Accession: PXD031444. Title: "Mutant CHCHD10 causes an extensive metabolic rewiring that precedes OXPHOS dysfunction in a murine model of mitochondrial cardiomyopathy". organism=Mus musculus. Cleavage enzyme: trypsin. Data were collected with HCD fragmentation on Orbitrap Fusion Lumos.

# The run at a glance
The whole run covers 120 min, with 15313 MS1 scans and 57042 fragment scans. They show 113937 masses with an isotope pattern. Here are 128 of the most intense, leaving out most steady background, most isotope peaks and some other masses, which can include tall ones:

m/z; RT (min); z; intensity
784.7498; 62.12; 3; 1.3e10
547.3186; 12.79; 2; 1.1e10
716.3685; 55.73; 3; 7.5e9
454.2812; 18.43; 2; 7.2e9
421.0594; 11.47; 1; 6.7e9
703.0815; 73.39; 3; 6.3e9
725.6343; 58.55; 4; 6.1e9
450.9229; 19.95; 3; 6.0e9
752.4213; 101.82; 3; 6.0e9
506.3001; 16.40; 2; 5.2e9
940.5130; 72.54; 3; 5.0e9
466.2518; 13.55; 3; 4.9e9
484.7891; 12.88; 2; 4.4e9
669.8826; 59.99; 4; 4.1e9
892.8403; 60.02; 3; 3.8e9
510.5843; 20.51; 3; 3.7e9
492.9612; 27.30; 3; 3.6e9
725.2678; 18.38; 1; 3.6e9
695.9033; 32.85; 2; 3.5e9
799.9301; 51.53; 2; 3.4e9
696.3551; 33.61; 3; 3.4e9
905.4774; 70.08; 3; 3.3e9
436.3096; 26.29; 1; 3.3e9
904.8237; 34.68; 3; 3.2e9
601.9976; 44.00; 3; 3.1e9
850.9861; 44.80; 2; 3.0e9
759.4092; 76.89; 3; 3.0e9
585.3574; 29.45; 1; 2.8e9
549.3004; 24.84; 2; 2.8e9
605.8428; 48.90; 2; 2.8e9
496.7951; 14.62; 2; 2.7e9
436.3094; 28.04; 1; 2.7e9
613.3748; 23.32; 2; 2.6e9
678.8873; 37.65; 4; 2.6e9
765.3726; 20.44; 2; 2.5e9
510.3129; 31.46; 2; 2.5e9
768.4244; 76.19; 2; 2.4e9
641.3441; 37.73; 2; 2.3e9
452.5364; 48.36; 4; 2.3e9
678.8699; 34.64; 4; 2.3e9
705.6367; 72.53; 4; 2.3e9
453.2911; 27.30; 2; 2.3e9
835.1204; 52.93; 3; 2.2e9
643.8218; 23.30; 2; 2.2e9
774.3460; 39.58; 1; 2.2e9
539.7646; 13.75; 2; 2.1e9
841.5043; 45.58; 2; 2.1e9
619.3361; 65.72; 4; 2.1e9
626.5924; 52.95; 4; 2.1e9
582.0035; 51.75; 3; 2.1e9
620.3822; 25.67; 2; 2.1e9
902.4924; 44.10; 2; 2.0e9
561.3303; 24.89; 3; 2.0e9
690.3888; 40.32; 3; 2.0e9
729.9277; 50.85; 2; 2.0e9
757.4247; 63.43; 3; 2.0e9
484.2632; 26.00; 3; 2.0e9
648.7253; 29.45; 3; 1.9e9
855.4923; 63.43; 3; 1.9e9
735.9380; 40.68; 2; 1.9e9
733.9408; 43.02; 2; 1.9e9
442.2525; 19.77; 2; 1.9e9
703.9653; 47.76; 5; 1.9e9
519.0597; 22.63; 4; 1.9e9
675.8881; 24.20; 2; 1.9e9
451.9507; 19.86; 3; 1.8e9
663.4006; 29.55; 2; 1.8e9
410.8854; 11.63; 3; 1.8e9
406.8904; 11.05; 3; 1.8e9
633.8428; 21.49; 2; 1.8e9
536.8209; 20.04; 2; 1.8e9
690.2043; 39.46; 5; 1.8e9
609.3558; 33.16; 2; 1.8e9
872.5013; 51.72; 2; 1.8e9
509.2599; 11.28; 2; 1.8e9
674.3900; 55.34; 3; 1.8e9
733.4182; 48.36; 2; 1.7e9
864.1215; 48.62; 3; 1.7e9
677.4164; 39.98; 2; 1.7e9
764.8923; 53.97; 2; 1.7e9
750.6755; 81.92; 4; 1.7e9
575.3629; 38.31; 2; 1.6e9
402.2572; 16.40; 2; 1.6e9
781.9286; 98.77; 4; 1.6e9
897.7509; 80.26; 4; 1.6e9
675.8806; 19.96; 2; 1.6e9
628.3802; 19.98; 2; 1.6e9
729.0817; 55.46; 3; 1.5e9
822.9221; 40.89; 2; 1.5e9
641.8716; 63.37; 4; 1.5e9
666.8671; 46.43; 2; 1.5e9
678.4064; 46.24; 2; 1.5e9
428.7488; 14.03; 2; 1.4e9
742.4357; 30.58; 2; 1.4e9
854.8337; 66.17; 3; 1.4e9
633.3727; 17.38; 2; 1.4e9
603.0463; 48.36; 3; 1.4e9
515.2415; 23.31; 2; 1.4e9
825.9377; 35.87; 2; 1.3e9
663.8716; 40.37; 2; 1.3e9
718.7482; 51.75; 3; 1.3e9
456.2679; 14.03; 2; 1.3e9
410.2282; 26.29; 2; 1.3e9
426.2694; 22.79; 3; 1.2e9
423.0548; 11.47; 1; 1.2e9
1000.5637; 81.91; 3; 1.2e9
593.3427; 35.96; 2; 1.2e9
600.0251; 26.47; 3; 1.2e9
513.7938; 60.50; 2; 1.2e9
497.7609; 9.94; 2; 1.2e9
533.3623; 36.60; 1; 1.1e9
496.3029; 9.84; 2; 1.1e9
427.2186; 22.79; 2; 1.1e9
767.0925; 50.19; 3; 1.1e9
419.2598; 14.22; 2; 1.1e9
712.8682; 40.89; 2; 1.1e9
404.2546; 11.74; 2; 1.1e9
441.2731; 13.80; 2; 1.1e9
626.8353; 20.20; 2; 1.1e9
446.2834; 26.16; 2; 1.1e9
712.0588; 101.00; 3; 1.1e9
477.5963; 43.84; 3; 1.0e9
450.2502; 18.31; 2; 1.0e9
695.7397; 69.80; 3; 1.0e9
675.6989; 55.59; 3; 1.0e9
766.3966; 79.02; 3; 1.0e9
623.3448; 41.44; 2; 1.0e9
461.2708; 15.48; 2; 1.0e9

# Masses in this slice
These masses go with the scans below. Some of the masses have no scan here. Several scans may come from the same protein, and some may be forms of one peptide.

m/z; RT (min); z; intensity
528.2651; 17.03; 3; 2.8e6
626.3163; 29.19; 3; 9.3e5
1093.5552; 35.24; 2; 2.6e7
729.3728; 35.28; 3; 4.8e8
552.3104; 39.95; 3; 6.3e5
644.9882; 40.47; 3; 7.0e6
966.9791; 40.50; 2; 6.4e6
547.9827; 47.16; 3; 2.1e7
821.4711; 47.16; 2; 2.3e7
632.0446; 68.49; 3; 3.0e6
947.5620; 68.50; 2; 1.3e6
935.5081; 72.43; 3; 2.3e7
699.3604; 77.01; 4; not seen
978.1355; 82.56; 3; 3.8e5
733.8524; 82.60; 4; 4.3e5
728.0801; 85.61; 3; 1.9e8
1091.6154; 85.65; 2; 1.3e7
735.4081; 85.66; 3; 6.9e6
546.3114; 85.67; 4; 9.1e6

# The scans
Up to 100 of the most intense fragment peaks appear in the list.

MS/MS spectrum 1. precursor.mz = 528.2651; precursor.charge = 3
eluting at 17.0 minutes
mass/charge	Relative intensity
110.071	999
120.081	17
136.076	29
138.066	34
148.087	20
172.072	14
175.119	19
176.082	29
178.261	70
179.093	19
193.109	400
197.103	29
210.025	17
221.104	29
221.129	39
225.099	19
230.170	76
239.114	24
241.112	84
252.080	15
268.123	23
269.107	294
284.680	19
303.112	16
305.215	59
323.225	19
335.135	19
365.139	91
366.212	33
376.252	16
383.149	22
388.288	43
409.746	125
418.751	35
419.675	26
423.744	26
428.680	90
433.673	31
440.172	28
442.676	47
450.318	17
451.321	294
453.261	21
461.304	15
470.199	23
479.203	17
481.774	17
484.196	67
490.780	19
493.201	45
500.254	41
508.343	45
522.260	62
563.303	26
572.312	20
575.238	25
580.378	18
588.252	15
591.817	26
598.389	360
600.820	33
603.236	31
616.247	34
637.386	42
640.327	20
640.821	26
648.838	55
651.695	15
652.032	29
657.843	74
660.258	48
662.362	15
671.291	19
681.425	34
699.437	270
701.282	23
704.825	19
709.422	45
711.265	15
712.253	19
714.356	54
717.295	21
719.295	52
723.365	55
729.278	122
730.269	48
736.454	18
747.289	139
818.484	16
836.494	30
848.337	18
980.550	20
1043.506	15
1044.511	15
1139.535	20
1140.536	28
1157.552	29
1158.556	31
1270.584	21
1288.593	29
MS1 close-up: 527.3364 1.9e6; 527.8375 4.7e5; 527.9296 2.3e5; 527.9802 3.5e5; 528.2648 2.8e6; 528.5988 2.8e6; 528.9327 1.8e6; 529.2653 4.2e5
Possible peptides:
#1 HMNGYGSHTFK(tmtpro) - 99%
Labelled peaks: 110.071 H immonium | 598.389 y2 | 451.321 y1 | 269.107 b2 | 699.437 y3 | 747.289 b7 | 409.746 y4-H2O(2+) | 729.278 b7-H2O | 365.139 b3-H2O | 241.112 a2 | 657.843 y9(2+) | 484.196 b9-H2O(2+) | 522.260 precursor-H2O(3+) | 305.215 intact tag | 723.365 y10(2+) | 648.838 y9-H2O(2+) | 714.356 y10-H2O(2+) | 719.295 a7 | 730.269 b7-NH3 | 660.258 b6 | 442.676 b8(2+) | 493.201 b9(2+) | 418.751 y4(2+) | 681.425 y3-H2O | 600.820 y8(2+) | 603.236 b5 | 433.673 b8-H2O(2+) | 836.494 y4 | 197.103 internal SH-CO | 136.076 Y immonium | 221.104 internal HT-H2O | 440.172 b4 | 591.817 y8-H2O(2+) | 563.303 y7-H2O(2+) | 575.238 a5 | 239.114 internal HT | 383.149 b3 | 453.261 y5-H2O(2+) | 572.312 y7(2+) | 980.550 y6 | 335.135 internal NGY | 225.099 internal SH | 490.780 y6(2+) | 580.378 y2-H2O | 481.774 y6-H2O(2+) | 120.081 F immonium | 818.484 y4-H2O | 303.112 internal MNG | 172.072 internal NG

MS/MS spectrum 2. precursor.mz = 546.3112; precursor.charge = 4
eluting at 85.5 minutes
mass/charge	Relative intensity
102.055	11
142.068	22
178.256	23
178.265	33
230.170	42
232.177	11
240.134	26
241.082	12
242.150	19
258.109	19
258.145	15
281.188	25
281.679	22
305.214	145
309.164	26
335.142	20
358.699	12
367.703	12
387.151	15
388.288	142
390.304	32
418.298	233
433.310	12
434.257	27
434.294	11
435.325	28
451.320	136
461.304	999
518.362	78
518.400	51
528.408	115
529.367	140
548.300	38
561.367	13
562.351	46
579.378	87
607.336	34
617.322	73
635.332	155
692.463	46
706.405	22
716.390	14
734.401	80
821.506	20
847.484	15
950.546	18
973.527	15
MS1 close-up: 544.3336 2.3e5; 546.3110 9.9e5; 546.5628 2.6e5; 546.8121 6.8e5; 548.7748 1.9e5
Possible peptides:
#1 (tmtpro)-ENSVLGSIQEELQK(tmtpro) - 99%
Labelled peaks: 635.332 b3 | 305.214 intact tag | 451.320 y1 | 579.378 y2 | 734.401 b4 | 617.322 b3-H2O | 692.463 y3 | 562.351 y2-NH3 | 548.300 b2 | 607.336 a3 | 434.257 b1 | 240.134 internal LGS-H2O | 706.405 a4 | 281.679 y2-NH3(2+) | 821.506 y4 | 950.546 y5 | 258.145 internal LGS | 847.484 b5 | 973.527 b7-H2O | 387.151 internal QEE | 716.390 b4-H2O | 561.367 y2-H2O | 433.310 y1-H2O | 102.055 E immonium | 434.294 y1-NH3

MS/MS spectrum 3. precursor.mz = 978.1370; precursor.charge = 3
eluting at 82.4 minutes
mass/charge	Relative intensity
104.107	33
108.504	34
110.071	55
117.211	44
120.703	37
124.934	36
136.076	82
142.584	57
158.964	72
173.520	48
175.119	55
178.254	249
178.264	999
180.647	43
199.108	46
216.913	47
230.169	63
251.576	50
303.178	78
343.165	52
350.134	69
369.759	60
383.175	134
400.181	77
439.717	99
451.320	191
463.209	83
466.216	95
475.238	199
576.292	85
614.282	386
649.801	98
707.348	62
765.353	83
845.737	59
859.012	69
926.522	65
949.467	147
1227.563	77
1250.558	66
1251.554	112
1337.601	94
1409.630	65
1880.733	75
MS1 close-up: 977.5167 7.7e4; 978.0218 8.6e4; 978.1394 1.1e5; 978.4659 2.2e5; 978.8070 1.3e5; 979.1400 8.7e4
Possible peptides:
#1 RGHDAPMIAYDALLASGSNWTELC(cam)QR - 90%
Labelled peaks: 614.282 b11(2+) | 475.238 b9(2+) | 949.467 b9 | 383.175 b7(2+) | 439.717 b8(2+) | 649.801 b12(2+) | 466.216 b4 | 1337.601 y11 | 576.292 y4 | 765.353 b7 | 463.209 y3 | 136.076 Y immonium | 303.178 y2 | 1227.563 b11 | 350.134 internal AYD | 1250.558 y10 | 110.071 H immonium | 175.119 y1

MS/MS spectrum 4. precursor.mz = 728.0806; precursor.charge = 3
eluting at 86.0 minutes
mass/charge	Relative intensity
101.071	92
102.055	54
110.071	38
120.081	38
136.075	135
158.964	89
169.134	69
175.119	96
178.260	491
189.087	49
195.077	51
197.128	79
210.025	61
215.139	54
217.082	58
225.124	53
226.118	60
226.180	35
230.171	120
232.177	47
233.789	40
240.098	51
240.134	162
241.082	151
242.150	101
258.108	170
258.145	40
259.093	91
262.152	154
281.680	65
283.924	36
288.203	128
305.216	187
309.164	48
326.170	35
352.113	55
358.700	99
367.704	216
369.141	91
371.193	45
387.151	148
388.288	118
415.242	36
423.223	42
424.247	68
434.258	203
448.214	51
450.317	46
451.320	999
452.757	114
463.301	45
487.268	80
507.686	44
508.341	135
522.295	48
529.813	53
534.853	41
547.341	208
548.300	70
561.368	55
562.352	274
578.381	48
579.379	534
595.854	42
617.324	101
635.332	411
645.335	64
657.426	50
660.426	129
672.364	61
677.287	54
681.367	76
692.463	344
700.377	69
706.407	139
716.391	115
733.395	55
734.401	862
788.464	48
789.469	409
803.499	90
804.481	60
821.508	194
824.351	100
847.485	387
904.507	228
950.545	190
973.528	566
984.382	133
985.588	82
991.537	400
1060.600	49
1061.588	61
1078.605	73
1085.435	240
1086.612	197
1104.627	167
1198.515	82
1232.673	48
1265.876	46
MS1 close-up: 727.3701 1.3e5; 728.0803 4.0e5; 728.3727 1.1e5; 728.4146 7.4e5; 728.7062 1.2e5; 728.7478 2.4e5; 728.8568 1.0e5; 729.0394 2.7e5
The same neutral mass as scan 2, in a different charge state and at about the same time. The peaks in common include that scan's b3, b4, b5, y1, y2, y3, y4 and y5.
Possible peptides:
#1 (tmtpro)-ENSVLGSIQEELQK(tmtpro) - 99%
Labelled peaks: 451.320 y1 | 734.401 b4 | 973.528 b7-H2O | 579.379 y2 | 635.332 b3 | 991.537 b7 | 847.485 b5 | 692.463 y3 | 562.352 y2-NH3 | 904.507 b6 | 434.258 b1 | 1086.612 b8-H2O | 821.508 y4 | 950.545 y5 | 305.216 intact tag | 258.108 internal QE | 1104.627 b8 | 240.134 internal LGS-H2O | 241.082 internal EE-H2O | 387.151 internal QEE | 706.407 a4 | 716.391 b4-H2O | 242.150 internal IQ | 617.324 b3-H2O | 101.071 Q immonium | 259.093 internal EE | 369.141 internal QEE-H2O | 803.499 y4-H2O | 1078.605 y6 | 548.300 b2 | 281.680 y2-NH3(2+) | 1061.588 y6-NH3 | 804.481 y4-NH3 | 561.368 y2-H2O | 102.055 E immonium | 240.098 internal QE-H2O | 1060.600 y6-H2O | 1232.673 b9 | 371.193 internal IQE | 258.145 internal LGS
Further peaks fit a co-eluting peptide: (tmtpro)-ELIEPVLTC(cam)FNDADSR (3+, m/z 728.37): 175.119 y1 | 262.152 y2 | 448.214 y4 | 547.341 b2 | 660.426 b3 | 677.287 y6 | 789.469 b4 | 824.351 y7 | 984.382 y8 | 985.588 b6 | 1085.435 y9 | 1198.515 y10

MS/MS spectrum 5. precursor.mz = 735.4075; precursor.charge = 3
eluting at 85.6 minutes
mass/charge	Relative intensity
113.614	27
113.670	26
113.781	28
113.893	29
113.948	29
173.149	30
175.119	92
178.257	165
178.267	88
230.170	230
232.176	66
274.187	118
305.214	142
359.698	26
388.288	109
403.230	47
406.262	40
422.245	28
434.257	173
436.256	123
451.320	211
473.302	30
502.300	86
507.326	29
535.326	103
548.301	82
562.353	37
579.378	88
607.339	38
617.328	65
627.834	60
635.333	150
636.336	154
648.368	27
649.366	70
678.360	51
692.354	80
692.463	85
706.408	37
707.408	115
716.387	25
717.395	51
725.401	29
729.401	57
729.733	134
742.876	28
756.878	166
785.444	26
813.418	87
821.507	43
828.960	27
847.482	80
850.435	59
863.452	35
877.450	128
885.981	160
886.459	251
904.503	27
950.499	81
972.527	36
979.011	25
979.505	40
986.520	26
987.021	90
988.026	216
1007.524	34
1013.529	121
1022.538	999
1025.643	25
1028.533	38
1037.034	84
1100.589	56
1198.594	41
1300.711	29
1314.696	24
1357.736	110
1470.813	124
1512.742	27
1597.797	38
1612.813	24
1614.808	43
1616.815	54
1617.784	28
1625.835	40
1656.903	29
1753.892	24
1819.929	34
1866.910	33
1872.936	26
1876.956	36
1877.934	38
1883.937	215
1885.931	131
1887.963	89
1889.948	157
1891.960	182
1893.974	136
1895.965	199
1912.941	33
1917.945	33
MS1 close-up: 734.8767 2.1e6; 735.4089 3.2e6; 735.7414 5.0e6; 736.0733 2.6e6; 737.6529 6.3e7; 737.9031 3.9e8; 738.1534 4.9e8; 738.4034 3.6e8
Relative to scan 4, this peptide measures about 21.98 Da heavier. Recurring here: that scan's b2, b3, b5, b6, y1, y2, y3 and y4. Shifted by that mass: that scan's y5 to 972.527, y6 to 1100.589.
Possible peptides:
#1 (tmtpro)-ENSVLGSIQEELQK(tmtpro) and a sodium ion in place of a proton (+21.982 Da), position not fixed by the fragments - 90%
Labelled peaks: 451.320 y1 | 434.257 b1 | 885.981 y13(2+) | 635.333 b3 | 305.214 intact tag | 729.733 precursor-NH3(3+) | 1470.813 y10 | 1357.736 y9 | 579.378 y2 | 692.463 y3 | 548.301 b2 | 847.482 b5 | 617.328 b3-H2O | 729.401 precursor-H2O(3+) | 1100.589 y6 | 821.507 y4 | 406.262 a1 | 1625.835 b12 | 607.339 y7(2+) | 562.353 y2-NH3 | 972.527 y5 | 1300.711 y8 | 1656.903 y12 | 828.960 y12(2+) | 904.503 b6 | 1512.742 b11 | 785.444 y11(2+) | 716.387 b4-H2O | 1753.892 b13

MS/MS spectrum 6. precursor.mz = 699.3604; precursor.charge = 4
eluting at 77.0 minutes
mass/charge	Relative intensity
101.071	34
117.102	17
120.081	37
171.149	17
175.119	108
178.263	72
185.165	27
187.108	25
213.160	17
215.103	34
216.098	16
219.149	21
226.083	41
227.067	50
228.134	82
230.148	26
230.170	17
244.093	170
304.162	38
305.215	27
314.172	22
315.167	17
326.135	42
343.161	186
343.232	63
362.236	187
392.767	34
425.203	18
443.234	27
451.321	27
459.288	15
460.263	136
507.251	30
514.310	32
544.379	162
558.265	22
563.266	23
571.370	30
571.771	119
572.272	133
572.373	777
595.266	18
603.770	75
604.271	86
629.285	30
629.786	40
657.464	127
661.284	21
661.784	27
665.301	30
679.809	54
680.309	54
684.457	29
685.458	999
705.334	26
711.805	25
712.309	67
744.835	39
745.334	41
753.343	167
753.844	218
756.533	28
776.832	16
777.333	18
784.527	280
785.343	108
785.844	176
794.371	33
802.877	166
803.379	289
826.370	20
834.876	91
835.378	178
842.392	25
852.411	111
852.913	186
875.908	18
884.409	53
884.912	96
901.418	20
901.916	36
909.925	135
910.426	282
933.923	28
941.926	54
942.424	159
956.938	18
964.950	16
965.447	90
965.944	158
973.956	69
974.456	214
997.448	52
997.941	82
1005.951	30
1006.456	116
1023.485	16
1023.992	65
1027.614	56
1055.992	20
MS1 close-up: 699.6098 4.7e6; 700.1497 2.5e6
Possible peptides:
#1 (tmtpro)-GPLLVQDVVFTDEM(ox)AHFDRER - 99%
Labelled peaks: 685.458 b4 | 572.373 b3 | 803.379 y13-CH4SO(2+) 13C | 910.426 y15-CH4SO(2+) 13C | 784.527 b5 | 753.844 y12-CH4SO(2+) 13C | 362.236 b1 | 343.161 internal VQD | 852.913 y14-CH4SO(2+) 13C | 835.378 y13(2+) 13C | 785.844 y12(2+) 13C | 753.343 y12-CH4SO(2+) | 802.877 y13-CH4SO(2+) | 544.379 a3 | 460.263 y3 | 909.925 y15-CH4SO(2+) | 572.272 y9-CH4SO(2+) 13C | 657.464 a4 | 571.771 y9-CH4SO(2+) | 852.411 y14-CH4SO(2+) | 785.343 y12(2+) | 175.119 y1 | 884.912 y14(2+) 13C | 834.876 y13(2+) | 604.271 y9(2+) 13C | 997.941 y16-NH3(2+) 13C | 603.770 y9(2+) | 973.956 y16-CH4SO(2+) | 1027.614 b7 | 680.309 y11-CH4SO(2+) 13C | 941.926 y15(2+) | 679.809 y11-CH4SO(2+) | 884.409 y14(2+) | 997.448 y16-NH3(2+) | 629.786 y10-CH4SO(2+) 13C | 304.162 y2 | 120.081 F immonium | 101.071 Q immonium | 629.285 y10-CH4SO(2+) | 1005.951 y16(2+) | 756.533 a5 | 661.784 y10(2+) 13C | 305.215 intact tag | 443.234 y3-NH3 | 705.334 y5-NH3 | 711.805 y11(2+) | 842.392 y6-NH3 | 314.172 internal DVV | 558.265 y4-NH3 | 661.284 y10(2+) | 826.370 y13-NH3(2+) | 777.333 y12-NH3(2+) 13C | 776.832 y12-NH3(2+) | 459.288 b2

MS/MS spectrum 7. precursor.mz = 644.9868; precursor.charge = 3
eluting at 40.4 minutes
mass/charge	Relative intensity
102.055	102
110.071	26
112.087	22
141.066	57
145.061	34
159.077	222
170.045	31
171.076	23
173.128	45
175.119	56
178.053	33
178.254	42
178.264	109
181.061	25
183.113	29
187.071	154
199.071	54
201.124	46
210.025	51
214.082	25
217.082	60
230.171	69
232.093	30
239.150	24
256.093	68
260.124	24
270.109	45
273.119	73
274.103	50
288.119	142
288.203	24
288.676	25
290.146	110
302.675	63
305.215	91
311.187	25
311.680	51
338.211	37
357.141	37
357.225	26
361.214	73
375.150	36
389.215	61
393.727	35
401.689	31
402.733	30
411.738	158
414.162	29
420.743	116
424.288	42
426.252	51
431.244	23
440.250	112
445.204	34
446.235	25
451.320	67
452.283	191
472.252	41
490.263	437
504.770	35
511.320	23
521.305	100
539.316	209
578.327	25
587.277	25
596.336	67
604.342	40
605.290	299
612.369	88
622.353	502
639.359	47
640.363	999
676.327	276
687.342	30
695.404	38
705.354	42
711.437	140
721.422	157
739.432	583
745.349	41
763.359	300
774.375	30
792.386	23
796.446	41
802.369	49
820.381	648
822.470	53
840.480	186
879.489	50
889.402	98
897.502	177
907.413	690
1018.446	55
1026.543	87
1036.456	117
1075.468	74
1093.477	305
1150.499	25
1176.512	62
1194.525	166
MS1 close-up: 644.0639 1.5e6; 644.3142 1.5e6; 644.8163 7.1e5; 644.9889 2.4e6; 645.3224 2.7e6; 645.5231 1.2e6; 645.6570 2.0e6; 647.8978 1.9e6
Possible peptides:
#1 (tmtpro)-FSTVTGESGSADTVRD - 99%
Labelled peaks: 640.363 b3 | 907.413 y9 | 820.381 y8 | 739.432 b4 | 622.353 b3-H2O | 490.263 y4 | 1093.477 y11 | 763.359 y7 | 605.290 y5 | 676.327 y6 | 159.077 internal TG | 539.316 b2 | 452.283 b1 | 840.480 b5 | 897.502 b6 | 1194.525 y12 | 721.422 b4-H2O | 187.071 internal GE | 288.119 internal TGE | 711.437 a4 | 1036.456 y10 | 290.146 y2 | 102.055 E immonium | 521.305 b2-H2O | 889.402 y9-H2O | 305.215 intact tag | 612.369 a3 | 1026.543 b7 | 1075.468 y11-H2O | 273.119 y2-NH3 | 256.093 internal GES-H2O | 1176.512 y12-H2O | 389.215 y3 | 217.082 internal ES | 141.066 internal TG-H2O | 1018.446 y10-H2O | 199.071 internal ES-H2O | 822.470 b5-H2O | 879.489 b6-H2O | 274.103 internal GES | 802.369 y8-H2O | 201.124 internal TV | 270.109 internal TGE-H2O | 173.128 internal TV-CO | 424.288 a1 | 745.349 y7-H2O | 472.252 y4-H2O | 375.150 internal TGES | 445.204 y9-H2O(2+) | 145.061 internal SG | 401.689 y8-H2O(2+) | 232.093 internal SGS | 183.113 internal TV-H2O | 357.225 internal TVR | 587.277 y5-H2O | 214.082 internal SGS-H2O | 511.320 a2 | 112.087 R-NH3 immonium

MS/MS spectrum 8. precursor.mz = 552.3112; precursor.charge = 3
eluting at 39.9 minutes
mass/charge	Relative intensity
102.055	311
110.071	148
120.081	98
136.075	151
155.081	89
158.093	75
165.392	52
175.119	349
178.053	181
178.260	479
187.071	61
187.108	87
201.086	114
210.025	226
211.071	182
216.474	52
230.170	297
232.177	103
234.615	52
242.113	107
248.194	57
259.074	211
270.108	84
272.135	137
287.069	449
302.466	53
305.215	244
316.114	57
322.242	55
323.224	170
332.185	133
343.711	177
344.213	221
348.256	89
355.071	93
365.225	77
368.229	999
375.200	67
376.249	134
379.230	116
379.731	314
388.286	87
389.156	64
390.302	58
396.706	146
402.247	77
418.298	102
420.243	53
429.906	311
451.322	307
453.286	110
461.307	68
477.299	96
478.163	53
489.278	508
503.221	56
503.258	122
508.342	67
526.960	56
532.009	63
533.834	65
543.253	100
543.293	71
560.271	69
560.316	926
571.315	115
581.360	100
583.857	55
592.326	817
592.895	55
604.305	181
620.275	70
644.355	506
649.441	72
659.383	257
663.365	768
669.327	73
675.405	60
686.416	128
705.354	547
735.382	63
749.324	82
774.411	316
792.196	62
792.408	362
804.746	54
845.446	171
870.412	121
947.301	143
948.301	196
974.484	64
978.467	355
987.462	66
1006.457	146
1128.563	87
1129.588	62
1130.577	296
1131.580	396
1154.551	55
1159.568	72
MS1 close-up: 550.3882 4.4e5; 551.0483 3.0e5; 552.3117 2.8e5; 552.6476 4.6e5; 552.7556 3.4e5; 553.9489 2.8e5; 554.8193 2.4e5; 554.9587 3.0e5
Possible peptides: not identified

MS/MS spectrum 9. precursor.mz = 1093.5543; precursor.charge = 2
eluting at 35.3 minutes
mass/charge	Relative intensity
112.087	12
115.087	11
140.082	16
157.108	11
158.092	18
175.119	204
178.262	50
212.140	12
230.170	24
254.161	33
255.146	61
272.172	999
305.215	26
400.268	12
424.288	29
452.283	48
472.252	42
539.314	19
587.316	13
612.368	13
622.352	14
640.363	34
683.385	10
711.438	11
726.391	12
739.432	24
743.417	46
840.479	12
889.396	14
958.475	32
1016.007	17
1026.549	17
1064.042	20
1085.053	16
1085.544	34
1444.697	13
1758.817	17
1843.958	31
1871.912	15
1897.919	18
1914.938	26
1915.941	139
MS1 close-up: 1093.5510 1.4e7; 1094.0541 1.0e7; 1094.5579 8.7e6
Against scan 7, this peptide measures about 253.16 Da heavier. Shared peaks include that scan's b1, b2, b3, b4, b5 and b7. Moved by the same mass: that scan's y4 to 743.417 (y6 here).
Possible peptides:
#1 (tmtpro)-FSTVTGESGSADTVRDPR - 99%
Labelled peaks: 272.172 y2 | 175.119 y1 | 255.146 y2-NH3 | 452.283 b1 | 743.417 y6 | 472.252 internal DTVR | 640.363 b3 | 254.161 y2-H2O | 424.288 a1 | 305.215 intact tag | 1914.938 b16 | 739.432 b4 | 539.314 b2 | 1897.919 b16-NH3 | 158.092 y1-NH3 | 1026.549 b7 | 622.352 b3-H2O | 612.368 a3 | 726.391 y6-NH3 | 112.087 R-NH3 immonium | 840.479 b5 | 711.438 a4 | 157.108 y1-H2O

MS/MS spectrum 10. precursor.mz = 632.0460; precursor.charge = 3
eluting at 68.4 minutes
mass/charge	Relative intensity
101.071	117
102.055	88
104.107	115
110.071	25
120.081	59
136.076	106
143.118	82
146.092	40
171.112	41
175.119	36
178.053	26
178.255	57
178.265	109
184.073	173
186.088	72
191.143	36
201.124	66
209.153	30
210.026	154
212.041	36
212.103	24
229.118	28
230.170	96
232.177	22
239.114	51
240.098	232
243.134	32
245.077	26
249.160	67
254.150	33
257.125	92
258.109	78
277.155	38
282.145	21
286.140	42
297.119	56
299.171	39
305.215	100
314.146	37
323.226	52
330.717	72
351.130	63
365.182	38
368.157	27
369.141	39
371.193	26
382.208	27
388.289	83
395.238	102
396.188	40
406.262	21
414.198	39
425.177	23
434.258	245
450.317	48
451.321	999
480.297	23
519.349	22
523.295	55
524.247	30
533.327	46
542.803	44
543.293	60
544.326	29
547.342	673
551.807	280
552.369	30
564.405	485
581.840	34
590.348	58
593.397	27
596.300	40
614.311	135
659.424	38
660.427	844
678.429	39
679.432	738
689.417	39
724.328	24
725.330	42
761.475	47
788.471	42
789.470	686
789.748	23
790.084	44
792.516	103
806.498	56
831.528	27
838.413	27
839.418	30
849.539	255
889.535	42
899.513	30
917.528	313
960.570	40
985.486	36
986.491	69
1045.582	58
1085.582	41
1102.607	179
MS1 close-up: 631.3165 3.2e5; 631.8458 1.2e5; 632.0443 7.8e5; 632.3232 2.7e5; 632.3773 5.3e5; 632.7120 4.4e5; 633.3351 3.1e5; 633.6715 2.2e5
Possible peptides:
#1 (tmtpro)-ELLEQQGIDIK(tmtpro) - 99%
Labelled peaks: 451.321 y1 | 660.427 b3 | 679.432 y3 | 789.470 b4 | 547.342 b2 | 564.405 y2 | 917.528 b5 | 849.539 y5 | 434.258 b1 | 240.098 internal EQ-H2O | 1102.607 b7 | 101.071 Q immonium | 792.516 y4 | 305.215 intact tag | 257.125 internal QQ | 102.055 E immonium | 143.118 internal GI-CO | 258.109 internal EQ | 186.088 internal QG | 201.124 internal ID-CO | 1045.582 b6 | 761.475 a4 | 889.535 a5 | 286.140 internal GID | 1085.582 b7-NH3 | 171.112 internal GI | 960.570 y6-NH3 | 414.198 internal QGID | 299.171 internal QGI | 314.146 internal QQG | 243.134 internal LE | 899.513 b5-H2O | 544.326 y7-H2O(2+) | 229.118 internal ID | 831.528 y5-H2O | 371.193 internal LEQ | 480.297 y6-H2O(2+) | 519.349 a2 | 406.262 a1

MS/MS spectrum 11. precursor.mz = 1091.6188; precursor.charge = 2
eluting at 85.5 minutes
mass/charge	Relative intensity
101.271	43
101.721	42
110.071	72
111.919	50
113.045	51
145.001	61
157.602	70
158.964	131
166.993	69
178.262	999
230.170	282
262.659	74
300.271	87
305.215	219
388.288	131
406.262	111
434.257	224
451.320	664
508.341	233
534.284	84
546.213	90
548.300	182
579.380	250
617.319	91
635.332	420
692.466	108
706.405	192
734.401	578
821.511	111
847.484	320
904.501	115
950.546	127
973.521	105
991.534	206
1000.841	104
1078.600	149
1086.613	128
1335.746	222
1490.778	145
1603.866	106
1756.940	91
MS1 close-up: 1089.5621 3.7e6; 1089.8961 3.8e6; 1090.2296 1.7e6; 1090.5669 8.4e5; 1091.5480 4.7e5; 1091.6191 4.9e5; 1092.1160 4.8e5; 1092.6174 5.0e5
The same neutral mass as scan 4, in a different charge state and at about the same time. The peaks in common include that scan's b6, b7, y1, y2, y3, y4, y5 and y6.
Possible peptides:
#1 (tmtpro)-ENSVLGSIQEELQK(tmtpro) - 99%
Labelled peaks: 451.320 y1 | 734.401 b4 | 635.332 b3 | 847.484 b5 | 579.380 y2 | 434.257 b1 | 1335.746 y9 | 305.215 intact tag | 991.534 b7 | 706.405 a4 | 548.300 b2 | 1078.600 y6 | 1490.778 b11 | 1086.613 b8-H2O | 950.546 y5 | 904.501 b6 | 406.262 a1 | 821.511 y4 | 692.466 y3 | 1603.866 b12 | 973.521 b7-H2O | 617.319 b3-H2O

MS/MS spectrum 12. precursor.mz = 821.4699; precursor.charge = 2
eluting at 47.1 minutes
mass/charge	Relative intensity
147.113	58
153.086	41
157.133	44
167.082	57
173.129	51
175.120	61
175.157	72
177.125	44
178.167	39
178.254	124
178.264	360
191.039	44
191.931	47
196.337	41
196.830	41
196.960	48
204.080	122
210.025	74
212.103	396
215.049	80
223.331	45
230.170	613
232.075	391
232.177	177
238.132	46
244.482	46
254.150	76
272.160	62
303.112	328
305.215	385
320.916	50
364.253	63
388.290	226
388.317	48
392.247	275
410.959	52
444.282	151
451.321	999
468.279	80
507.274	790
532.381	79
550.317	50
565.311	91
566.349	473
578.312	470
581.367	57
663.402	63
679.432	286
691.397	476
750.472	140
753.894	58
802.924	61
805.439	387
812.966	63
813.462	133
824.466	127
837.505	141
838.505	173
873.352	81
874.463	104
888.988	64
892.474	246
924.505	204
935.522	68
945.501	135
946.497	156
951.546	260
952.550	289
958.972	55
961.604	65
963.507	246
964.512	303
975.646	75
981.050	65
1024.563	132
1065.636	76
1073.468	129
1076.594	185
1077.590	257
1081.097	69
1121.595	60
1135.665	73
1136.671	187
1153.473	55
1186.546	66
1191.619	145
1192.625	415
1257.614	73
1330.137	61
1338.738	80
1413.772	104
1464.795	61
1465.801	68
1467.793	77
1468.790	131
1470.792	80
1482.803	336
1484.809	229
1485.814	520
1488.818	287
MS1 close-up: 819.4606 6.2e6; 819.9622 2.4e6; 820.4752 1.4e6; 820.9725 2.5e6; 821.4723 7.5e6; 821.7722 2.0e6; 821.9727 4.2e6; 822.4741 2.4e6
Possible peptides:
#1 (tmtpro)-SDALNSAIDK(tmtpro) - 99%
Labelled peaks: 451.321 y1 | 507.274 b2 | 691.397 b4 | 566.349 y2 | 578.312 b3 | 805.439 b5 | 305.215 intact tag | 952.550 y6 13C | 679.432 y3 | 392.247 b1 | 951.546 y6 | 963.507 b7 | 892.474 b6 | 1076.594 b8 | 946.497 b7-H2O 13C | 1191.619 b9 | 837.505 y5 | 750.472 y4 | 945.501 b7-H2O | 874.463 b6-H2O | 254.150 internal SAI-H2O | 1135.665 y8 | 663.402 a4 | 364.253 a1 | 272.160 internal SAI | 550.317 a3

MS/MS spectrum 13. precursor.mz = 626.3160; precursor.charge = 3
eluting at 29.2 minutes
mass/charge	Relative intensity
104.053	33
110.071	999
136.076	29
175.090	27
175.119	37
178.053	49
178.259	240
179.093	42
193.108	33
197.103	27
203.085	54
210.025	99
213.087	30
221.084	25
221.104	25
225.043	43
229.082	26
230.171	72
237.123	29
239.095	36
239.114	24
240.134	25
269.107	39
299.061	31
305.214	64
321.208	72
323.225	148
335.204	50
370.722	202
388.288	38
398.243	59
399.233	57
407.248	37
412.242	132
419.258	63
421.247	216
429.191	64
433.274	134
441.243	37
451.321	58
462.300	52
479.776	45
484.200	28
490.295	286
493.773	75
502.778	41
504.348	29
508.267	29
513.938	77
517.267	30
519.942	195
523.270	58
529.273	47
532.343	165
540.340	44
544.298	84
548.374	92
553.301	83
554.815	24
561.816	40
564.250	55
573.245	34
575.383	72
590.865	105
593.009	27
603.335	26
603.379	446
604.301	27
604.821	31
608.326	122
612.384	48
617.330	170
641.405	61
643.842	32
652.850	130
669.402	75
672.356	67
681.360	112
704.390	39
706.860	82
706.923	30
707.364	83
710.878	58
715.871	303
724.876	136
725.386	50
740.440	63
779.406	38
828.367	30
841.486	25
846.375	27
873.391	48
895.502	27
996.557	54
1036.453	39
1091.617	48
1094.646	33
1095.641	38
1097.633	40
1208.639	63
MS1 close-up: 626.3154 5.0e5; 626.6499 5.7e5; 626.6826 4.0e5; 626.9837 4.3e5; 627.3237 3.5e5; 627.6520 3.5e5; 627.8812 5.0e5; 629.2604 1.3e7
Possible peptides:
#1 (tmtpro)-NAIHTYTQAGSHMAA - 99%
Labelled peaks: 110.071 H immonium | 603.379 b3 | 715.871 b11-H2O(2+) | 490.295 b2 | 421.247 b5(2+) | 370.722 b4(2+) | 617.330 b8(2+) | 724.876 b11(2+) | 412.242 b5-H2O(2+) | 652.850 b9(2+) | 608.326 b8-H2O(2+) | 681.360 b10(2+) | 544.298 b7-H2O(2+) | 553.301 b7(2+) | 493.773 b6-H2O(2+) | 575.383 a3 | 672.356 b10-H2O(2+) | 305.214 intact tag | 429.191 y4 | 419.258 b1 | 740.440 b4 | 203.085 internal MA | 462.300 a2 | 873.391 y9 | 502.778 b6(2+) | 1036.453 y10 | 269.107 internal HM | 573.245 y6 | 104.053 M immonium | 643.842 b9-H2O(2+) | 136.076 Y immonium | 175.090 internal MA-CO | 221.104 internal HT-H2O | 841.486 b5 | 239.114 internal HT

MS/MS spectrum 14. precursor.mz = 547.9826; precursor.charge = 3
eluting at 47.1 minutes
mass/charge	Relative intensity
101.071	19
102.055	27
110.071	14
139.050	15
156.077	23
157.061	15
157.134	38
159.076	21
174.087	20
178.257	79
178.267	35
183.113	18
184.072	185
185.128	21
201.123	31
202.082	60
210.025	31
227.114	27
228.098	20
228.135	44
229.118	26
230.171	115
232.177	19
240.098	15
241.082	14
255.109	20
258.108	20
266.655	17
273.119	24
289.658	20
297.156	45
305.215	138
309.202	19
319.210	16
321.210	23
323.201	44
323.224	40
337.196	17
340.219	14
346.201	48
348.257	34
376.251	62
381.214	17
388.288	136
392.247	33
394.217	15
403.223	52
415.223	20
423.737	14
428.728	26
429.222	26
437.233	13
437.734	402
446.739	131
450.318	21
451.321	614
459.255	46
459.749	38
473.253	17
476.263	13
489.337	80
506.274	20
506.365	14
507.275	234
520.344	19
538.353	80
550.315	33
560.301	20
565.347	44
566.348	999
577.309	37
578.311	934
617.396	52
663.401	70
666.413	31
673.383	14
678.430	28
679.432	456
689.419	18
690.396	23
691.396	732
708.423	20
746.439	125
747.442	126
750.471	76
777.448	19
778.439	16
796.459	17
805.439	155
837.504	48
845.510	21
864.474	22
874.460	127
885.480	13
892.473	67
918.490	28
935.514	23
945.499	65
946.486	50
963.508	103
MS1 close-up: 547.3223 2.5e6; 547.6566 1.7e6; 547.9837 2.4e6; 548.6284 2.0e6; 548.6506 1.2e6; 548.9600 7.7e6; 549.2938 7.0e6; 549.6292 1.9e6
Same neutral mass as scan 12, at another charge and at about the same time. The peaks in common include that scan's b5, b6, b7, y1, y2, y3, y4 and y5.
Possible peptides:
#1 (tmtpro)-SDALNSAIDK(tmtpro) - 99%
Labelled peaks: 566.348 y2 | 578.311 b3 | 691.396 b4 | 451.321 y1 | 679.432 y3 | 507.275 b2 | 184.072 internal NS-H2O | 805.439 b5 | 305.215 intact tag | 874.460 b6-H2O | 963.508 b7 | 750.471 y4 | 663.401 a4 | 892.473 b6 | 945.499 b7-H2O | 202.082 internal NS | 946.486 b7-NH3 | 837.504 y5 | 228.135 internal LN | 157.134 internal AL-CO | 392.247 b1 | 550.315 a3 | 201.123 internal ID-CO | 229.118 internal ID | 273.119 internal NSA | 935.514 a7 | 864.474 a6 | 159.076 internal SA | 185.128 internal AL | 255.109 internal NSA-H2O | 174.087 internal NS-CO | 560.301 b3-H2O | 777.448 a5 | 673.383 b4-H2O | 340.219 y3(2+)
Further peaks fit a co-eluting peptide: (tmtpro)-ALQEVEQSK(tmtpro) (3+, m/z 547.32): 489.337 b2 | 538.353 y2 | 617.396 b3 | 666.413 y3 | 746.439 b4 | 845.510 b5

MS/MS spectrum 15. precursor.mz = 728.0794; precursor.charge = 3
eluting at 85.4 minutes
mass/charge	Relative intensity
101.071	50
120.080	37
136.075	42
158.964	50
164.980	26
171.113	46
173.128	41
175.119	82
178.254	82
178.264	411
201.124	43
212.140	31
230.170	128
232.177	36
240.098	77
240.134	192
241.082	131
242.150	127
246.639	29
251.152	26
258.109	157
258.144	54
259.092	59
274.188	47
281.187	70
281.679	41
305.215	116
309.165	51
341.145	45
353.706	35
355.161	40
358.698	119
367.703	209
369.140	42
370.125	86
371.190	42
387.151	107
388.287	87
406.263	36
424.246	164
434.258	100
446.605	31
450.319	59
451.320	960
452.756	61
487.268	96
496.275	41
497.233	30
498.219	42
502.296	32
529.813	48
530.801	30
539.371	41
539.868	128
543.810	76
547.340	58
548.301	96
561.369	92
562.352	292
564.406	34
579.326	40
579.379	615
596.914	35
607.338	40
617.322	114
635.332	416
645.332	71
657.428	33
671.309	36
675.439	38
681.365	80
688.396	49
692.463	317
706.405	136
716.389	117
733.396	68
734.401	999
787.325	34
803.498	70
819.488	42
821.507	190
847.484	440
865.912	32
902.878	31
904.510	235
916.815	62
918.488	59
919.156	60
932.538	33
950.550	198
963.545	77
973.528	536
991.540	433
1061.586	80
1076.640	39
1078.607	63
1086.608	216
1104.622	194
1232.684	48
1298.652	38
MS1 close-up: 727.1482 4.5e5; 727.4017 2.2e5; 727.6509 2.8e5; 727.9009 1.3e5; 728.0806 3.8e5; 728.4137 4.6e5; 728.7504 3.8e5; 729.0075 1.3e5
The same neutral mass as scan 2, in a different charge state and at about the same time. The peaks in common include that scan's b3, b4, b5, y1, y2, y3, y4 and y5.
Possible peptides:
#1 (tmtpro)-ENSVLGSIQEELQK(tmtpro) - 99%
Labelled peaks: 734.401 b4 | 451.320 y1 | 579.379 y2 | 973.528 b7-H2O | 847.484 b5 | 991.540 b7 | 635.332 b3 | 692.463 y3 | 562.352 y2-NH3 | 904.510 b6 | 1086.608 b8-H2O | 950.550 y5 | 1104.622 b8 | 240.134 internal LGS-H2O | 821.507 y4 | 258.109 internal QE | 706.405 a4 | 241.082 internal EE-H2O | 242.150 internal IQ | 716.389 b4-H2O | 305.215 intact tag | 617.322 b3-H2O | 387.151 internal QEE | 434.258 b1 | 548.301 b2 | 561.369 y2-H2O | 1061.586 y6-NH3 | 963.545 a7 | 240.098 internal QE-H2O | 803.498 y4-H2O | 1078.607 y6 | 259.092 internal EE | 258.144 internal LGS | 101.071 Q immonium | 1232.684 b9 | 171.113 internal LG | 201.124 internal SI | 369.140 internal QEE-H2O | 371.190 internal IQE | 819.488 a5 | 173.128 internal SI-CO | 281.679 y2-NH3(2+) | 607.338 a3 | 675.439 y3-NH3 | 406.263 a1 | 932.538 y5-H2O | 530.801 y6-H2O(2+)

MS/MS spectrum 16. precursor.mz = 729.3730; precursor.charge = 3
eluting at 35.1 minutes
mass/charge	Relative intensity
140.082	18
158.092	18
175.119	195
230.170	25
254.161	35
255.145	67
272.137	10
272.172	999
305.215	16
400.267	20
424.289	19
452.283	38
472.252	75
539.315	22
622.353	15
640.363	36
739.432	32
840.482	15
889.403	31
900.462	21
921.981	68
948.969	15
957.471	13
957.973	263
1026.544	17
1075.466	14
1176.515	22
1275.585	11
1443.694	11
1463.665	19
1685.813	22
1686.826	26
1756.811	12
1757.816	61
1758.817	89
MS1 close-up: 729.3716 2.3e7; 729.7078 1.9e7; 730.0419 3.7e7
The same neutral mass as scan 9, in a different charge state and at about the same time. Shared peaks include that scan's b1, b2, b3, b4, b5, b7, y1 and y2.
Possible peptides:
#1 (tmtpro)-FSTVTGESGSADTVRDPR - 99%
Labelled peaks: 272.172 y2 | 957.973 b16(2+) | 175.119 y1 | 472.252 internal DTVR | 255.145 y2-NH3 | 452.283 b1 | 640.363 b3 | 254.161 y2-H2O | 739.432 b4 | 539.315 b2 | 900.462 b15(2+) | 424.289 a1 | 158.092 y1-NH3 | 1026.544 b7 | 305.215 intact tag | 840.482 b5 | 622.353 b3-H2O | 948.969 b16-H2O(2+) | 1443.694 b12 | 272.137 internal RD

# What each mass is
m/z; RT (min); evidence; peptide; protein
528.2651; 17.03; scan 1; HMNGYGSHTFK(tmtpro); Cat
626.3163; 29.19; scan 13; (tmtpro)-NAIHTYTQAGSHMAA; Cat
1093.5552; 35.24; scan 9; (tmtpro)-FSTVTGESGSADTVRDPR; Cat
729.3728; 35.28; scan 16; (tmtpro)-FSTVTGESGSADTVRDPR; Cat
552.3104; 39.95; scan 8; unassigned; -
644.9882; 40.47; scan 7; (tmtpro)-FSTVTGESGSADTVRD; Cat
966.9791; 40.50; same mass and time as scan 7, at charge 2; (tmtpro)-FSTVTGESGSADTVRD; Cat
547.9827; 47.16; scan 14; (tmtpro)-SDALNSAIDK(tmtpro); Ctnna1
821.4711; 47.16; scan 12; (tmtpro)-SDALNSAIDK(tmtpro); Ctnna1
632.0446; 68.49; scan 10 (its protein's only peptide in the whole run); (tmtpro)-ELLEQQGIDIK(tmtpro); Kif1c (rests on one peptide)
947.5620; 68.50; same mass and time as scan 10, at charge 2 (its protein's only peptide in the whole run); (tmtpro)-ELLEQQGIDIK(tmtpro); Kif1c (rests on one peptide)
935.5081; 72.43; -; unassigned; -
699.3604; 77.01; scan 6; (tmtpro)-GPLLVQDVVFTDEM(ox)AHFDRER; Cat
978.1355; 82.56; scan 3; RGHDAPMIAYDALLASGSNWTELC(cam)QR; Adprhl1
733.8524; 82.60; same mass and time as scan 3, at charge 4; RGHDAPMIAYDALLASGSNWTELC(cam)QR; Adprhl1
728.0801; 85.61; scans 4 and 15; (tmtpro)-ENSVLGSIQEELQK(tmtpro); Adprhl1
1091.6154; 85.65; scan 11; (tmtpro)-ENSVLGSIQEELQK(tmtpro); Adprhl1
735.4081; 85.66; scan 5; (tmtpro)-ENSVLGSIQEELQK(tmtpro) with a sodium ion in place of a proton (+21.982 Da); the site is not settled; Adprhl1
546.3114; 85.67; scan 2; (tmtpro)-ENSVLGSIQEELQK(tmtpro); Adprhl1

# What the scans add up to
- Scans 1, 6, 7, 9, 13 and 16: 5 peptides of Catalase (Cat, P24270). These scans cover residues 48-68, 113-130, 211-221 and 507-521 of its 527 residues.
- Scans 2, 3, 4, 5, 11 and 15: 2 peptides of Inactive ADP-ribosyltransferase ARH2 (Adprhl1, Q8BGK2). These scans cover residues 25-38 and 271-296 of its 353 residues.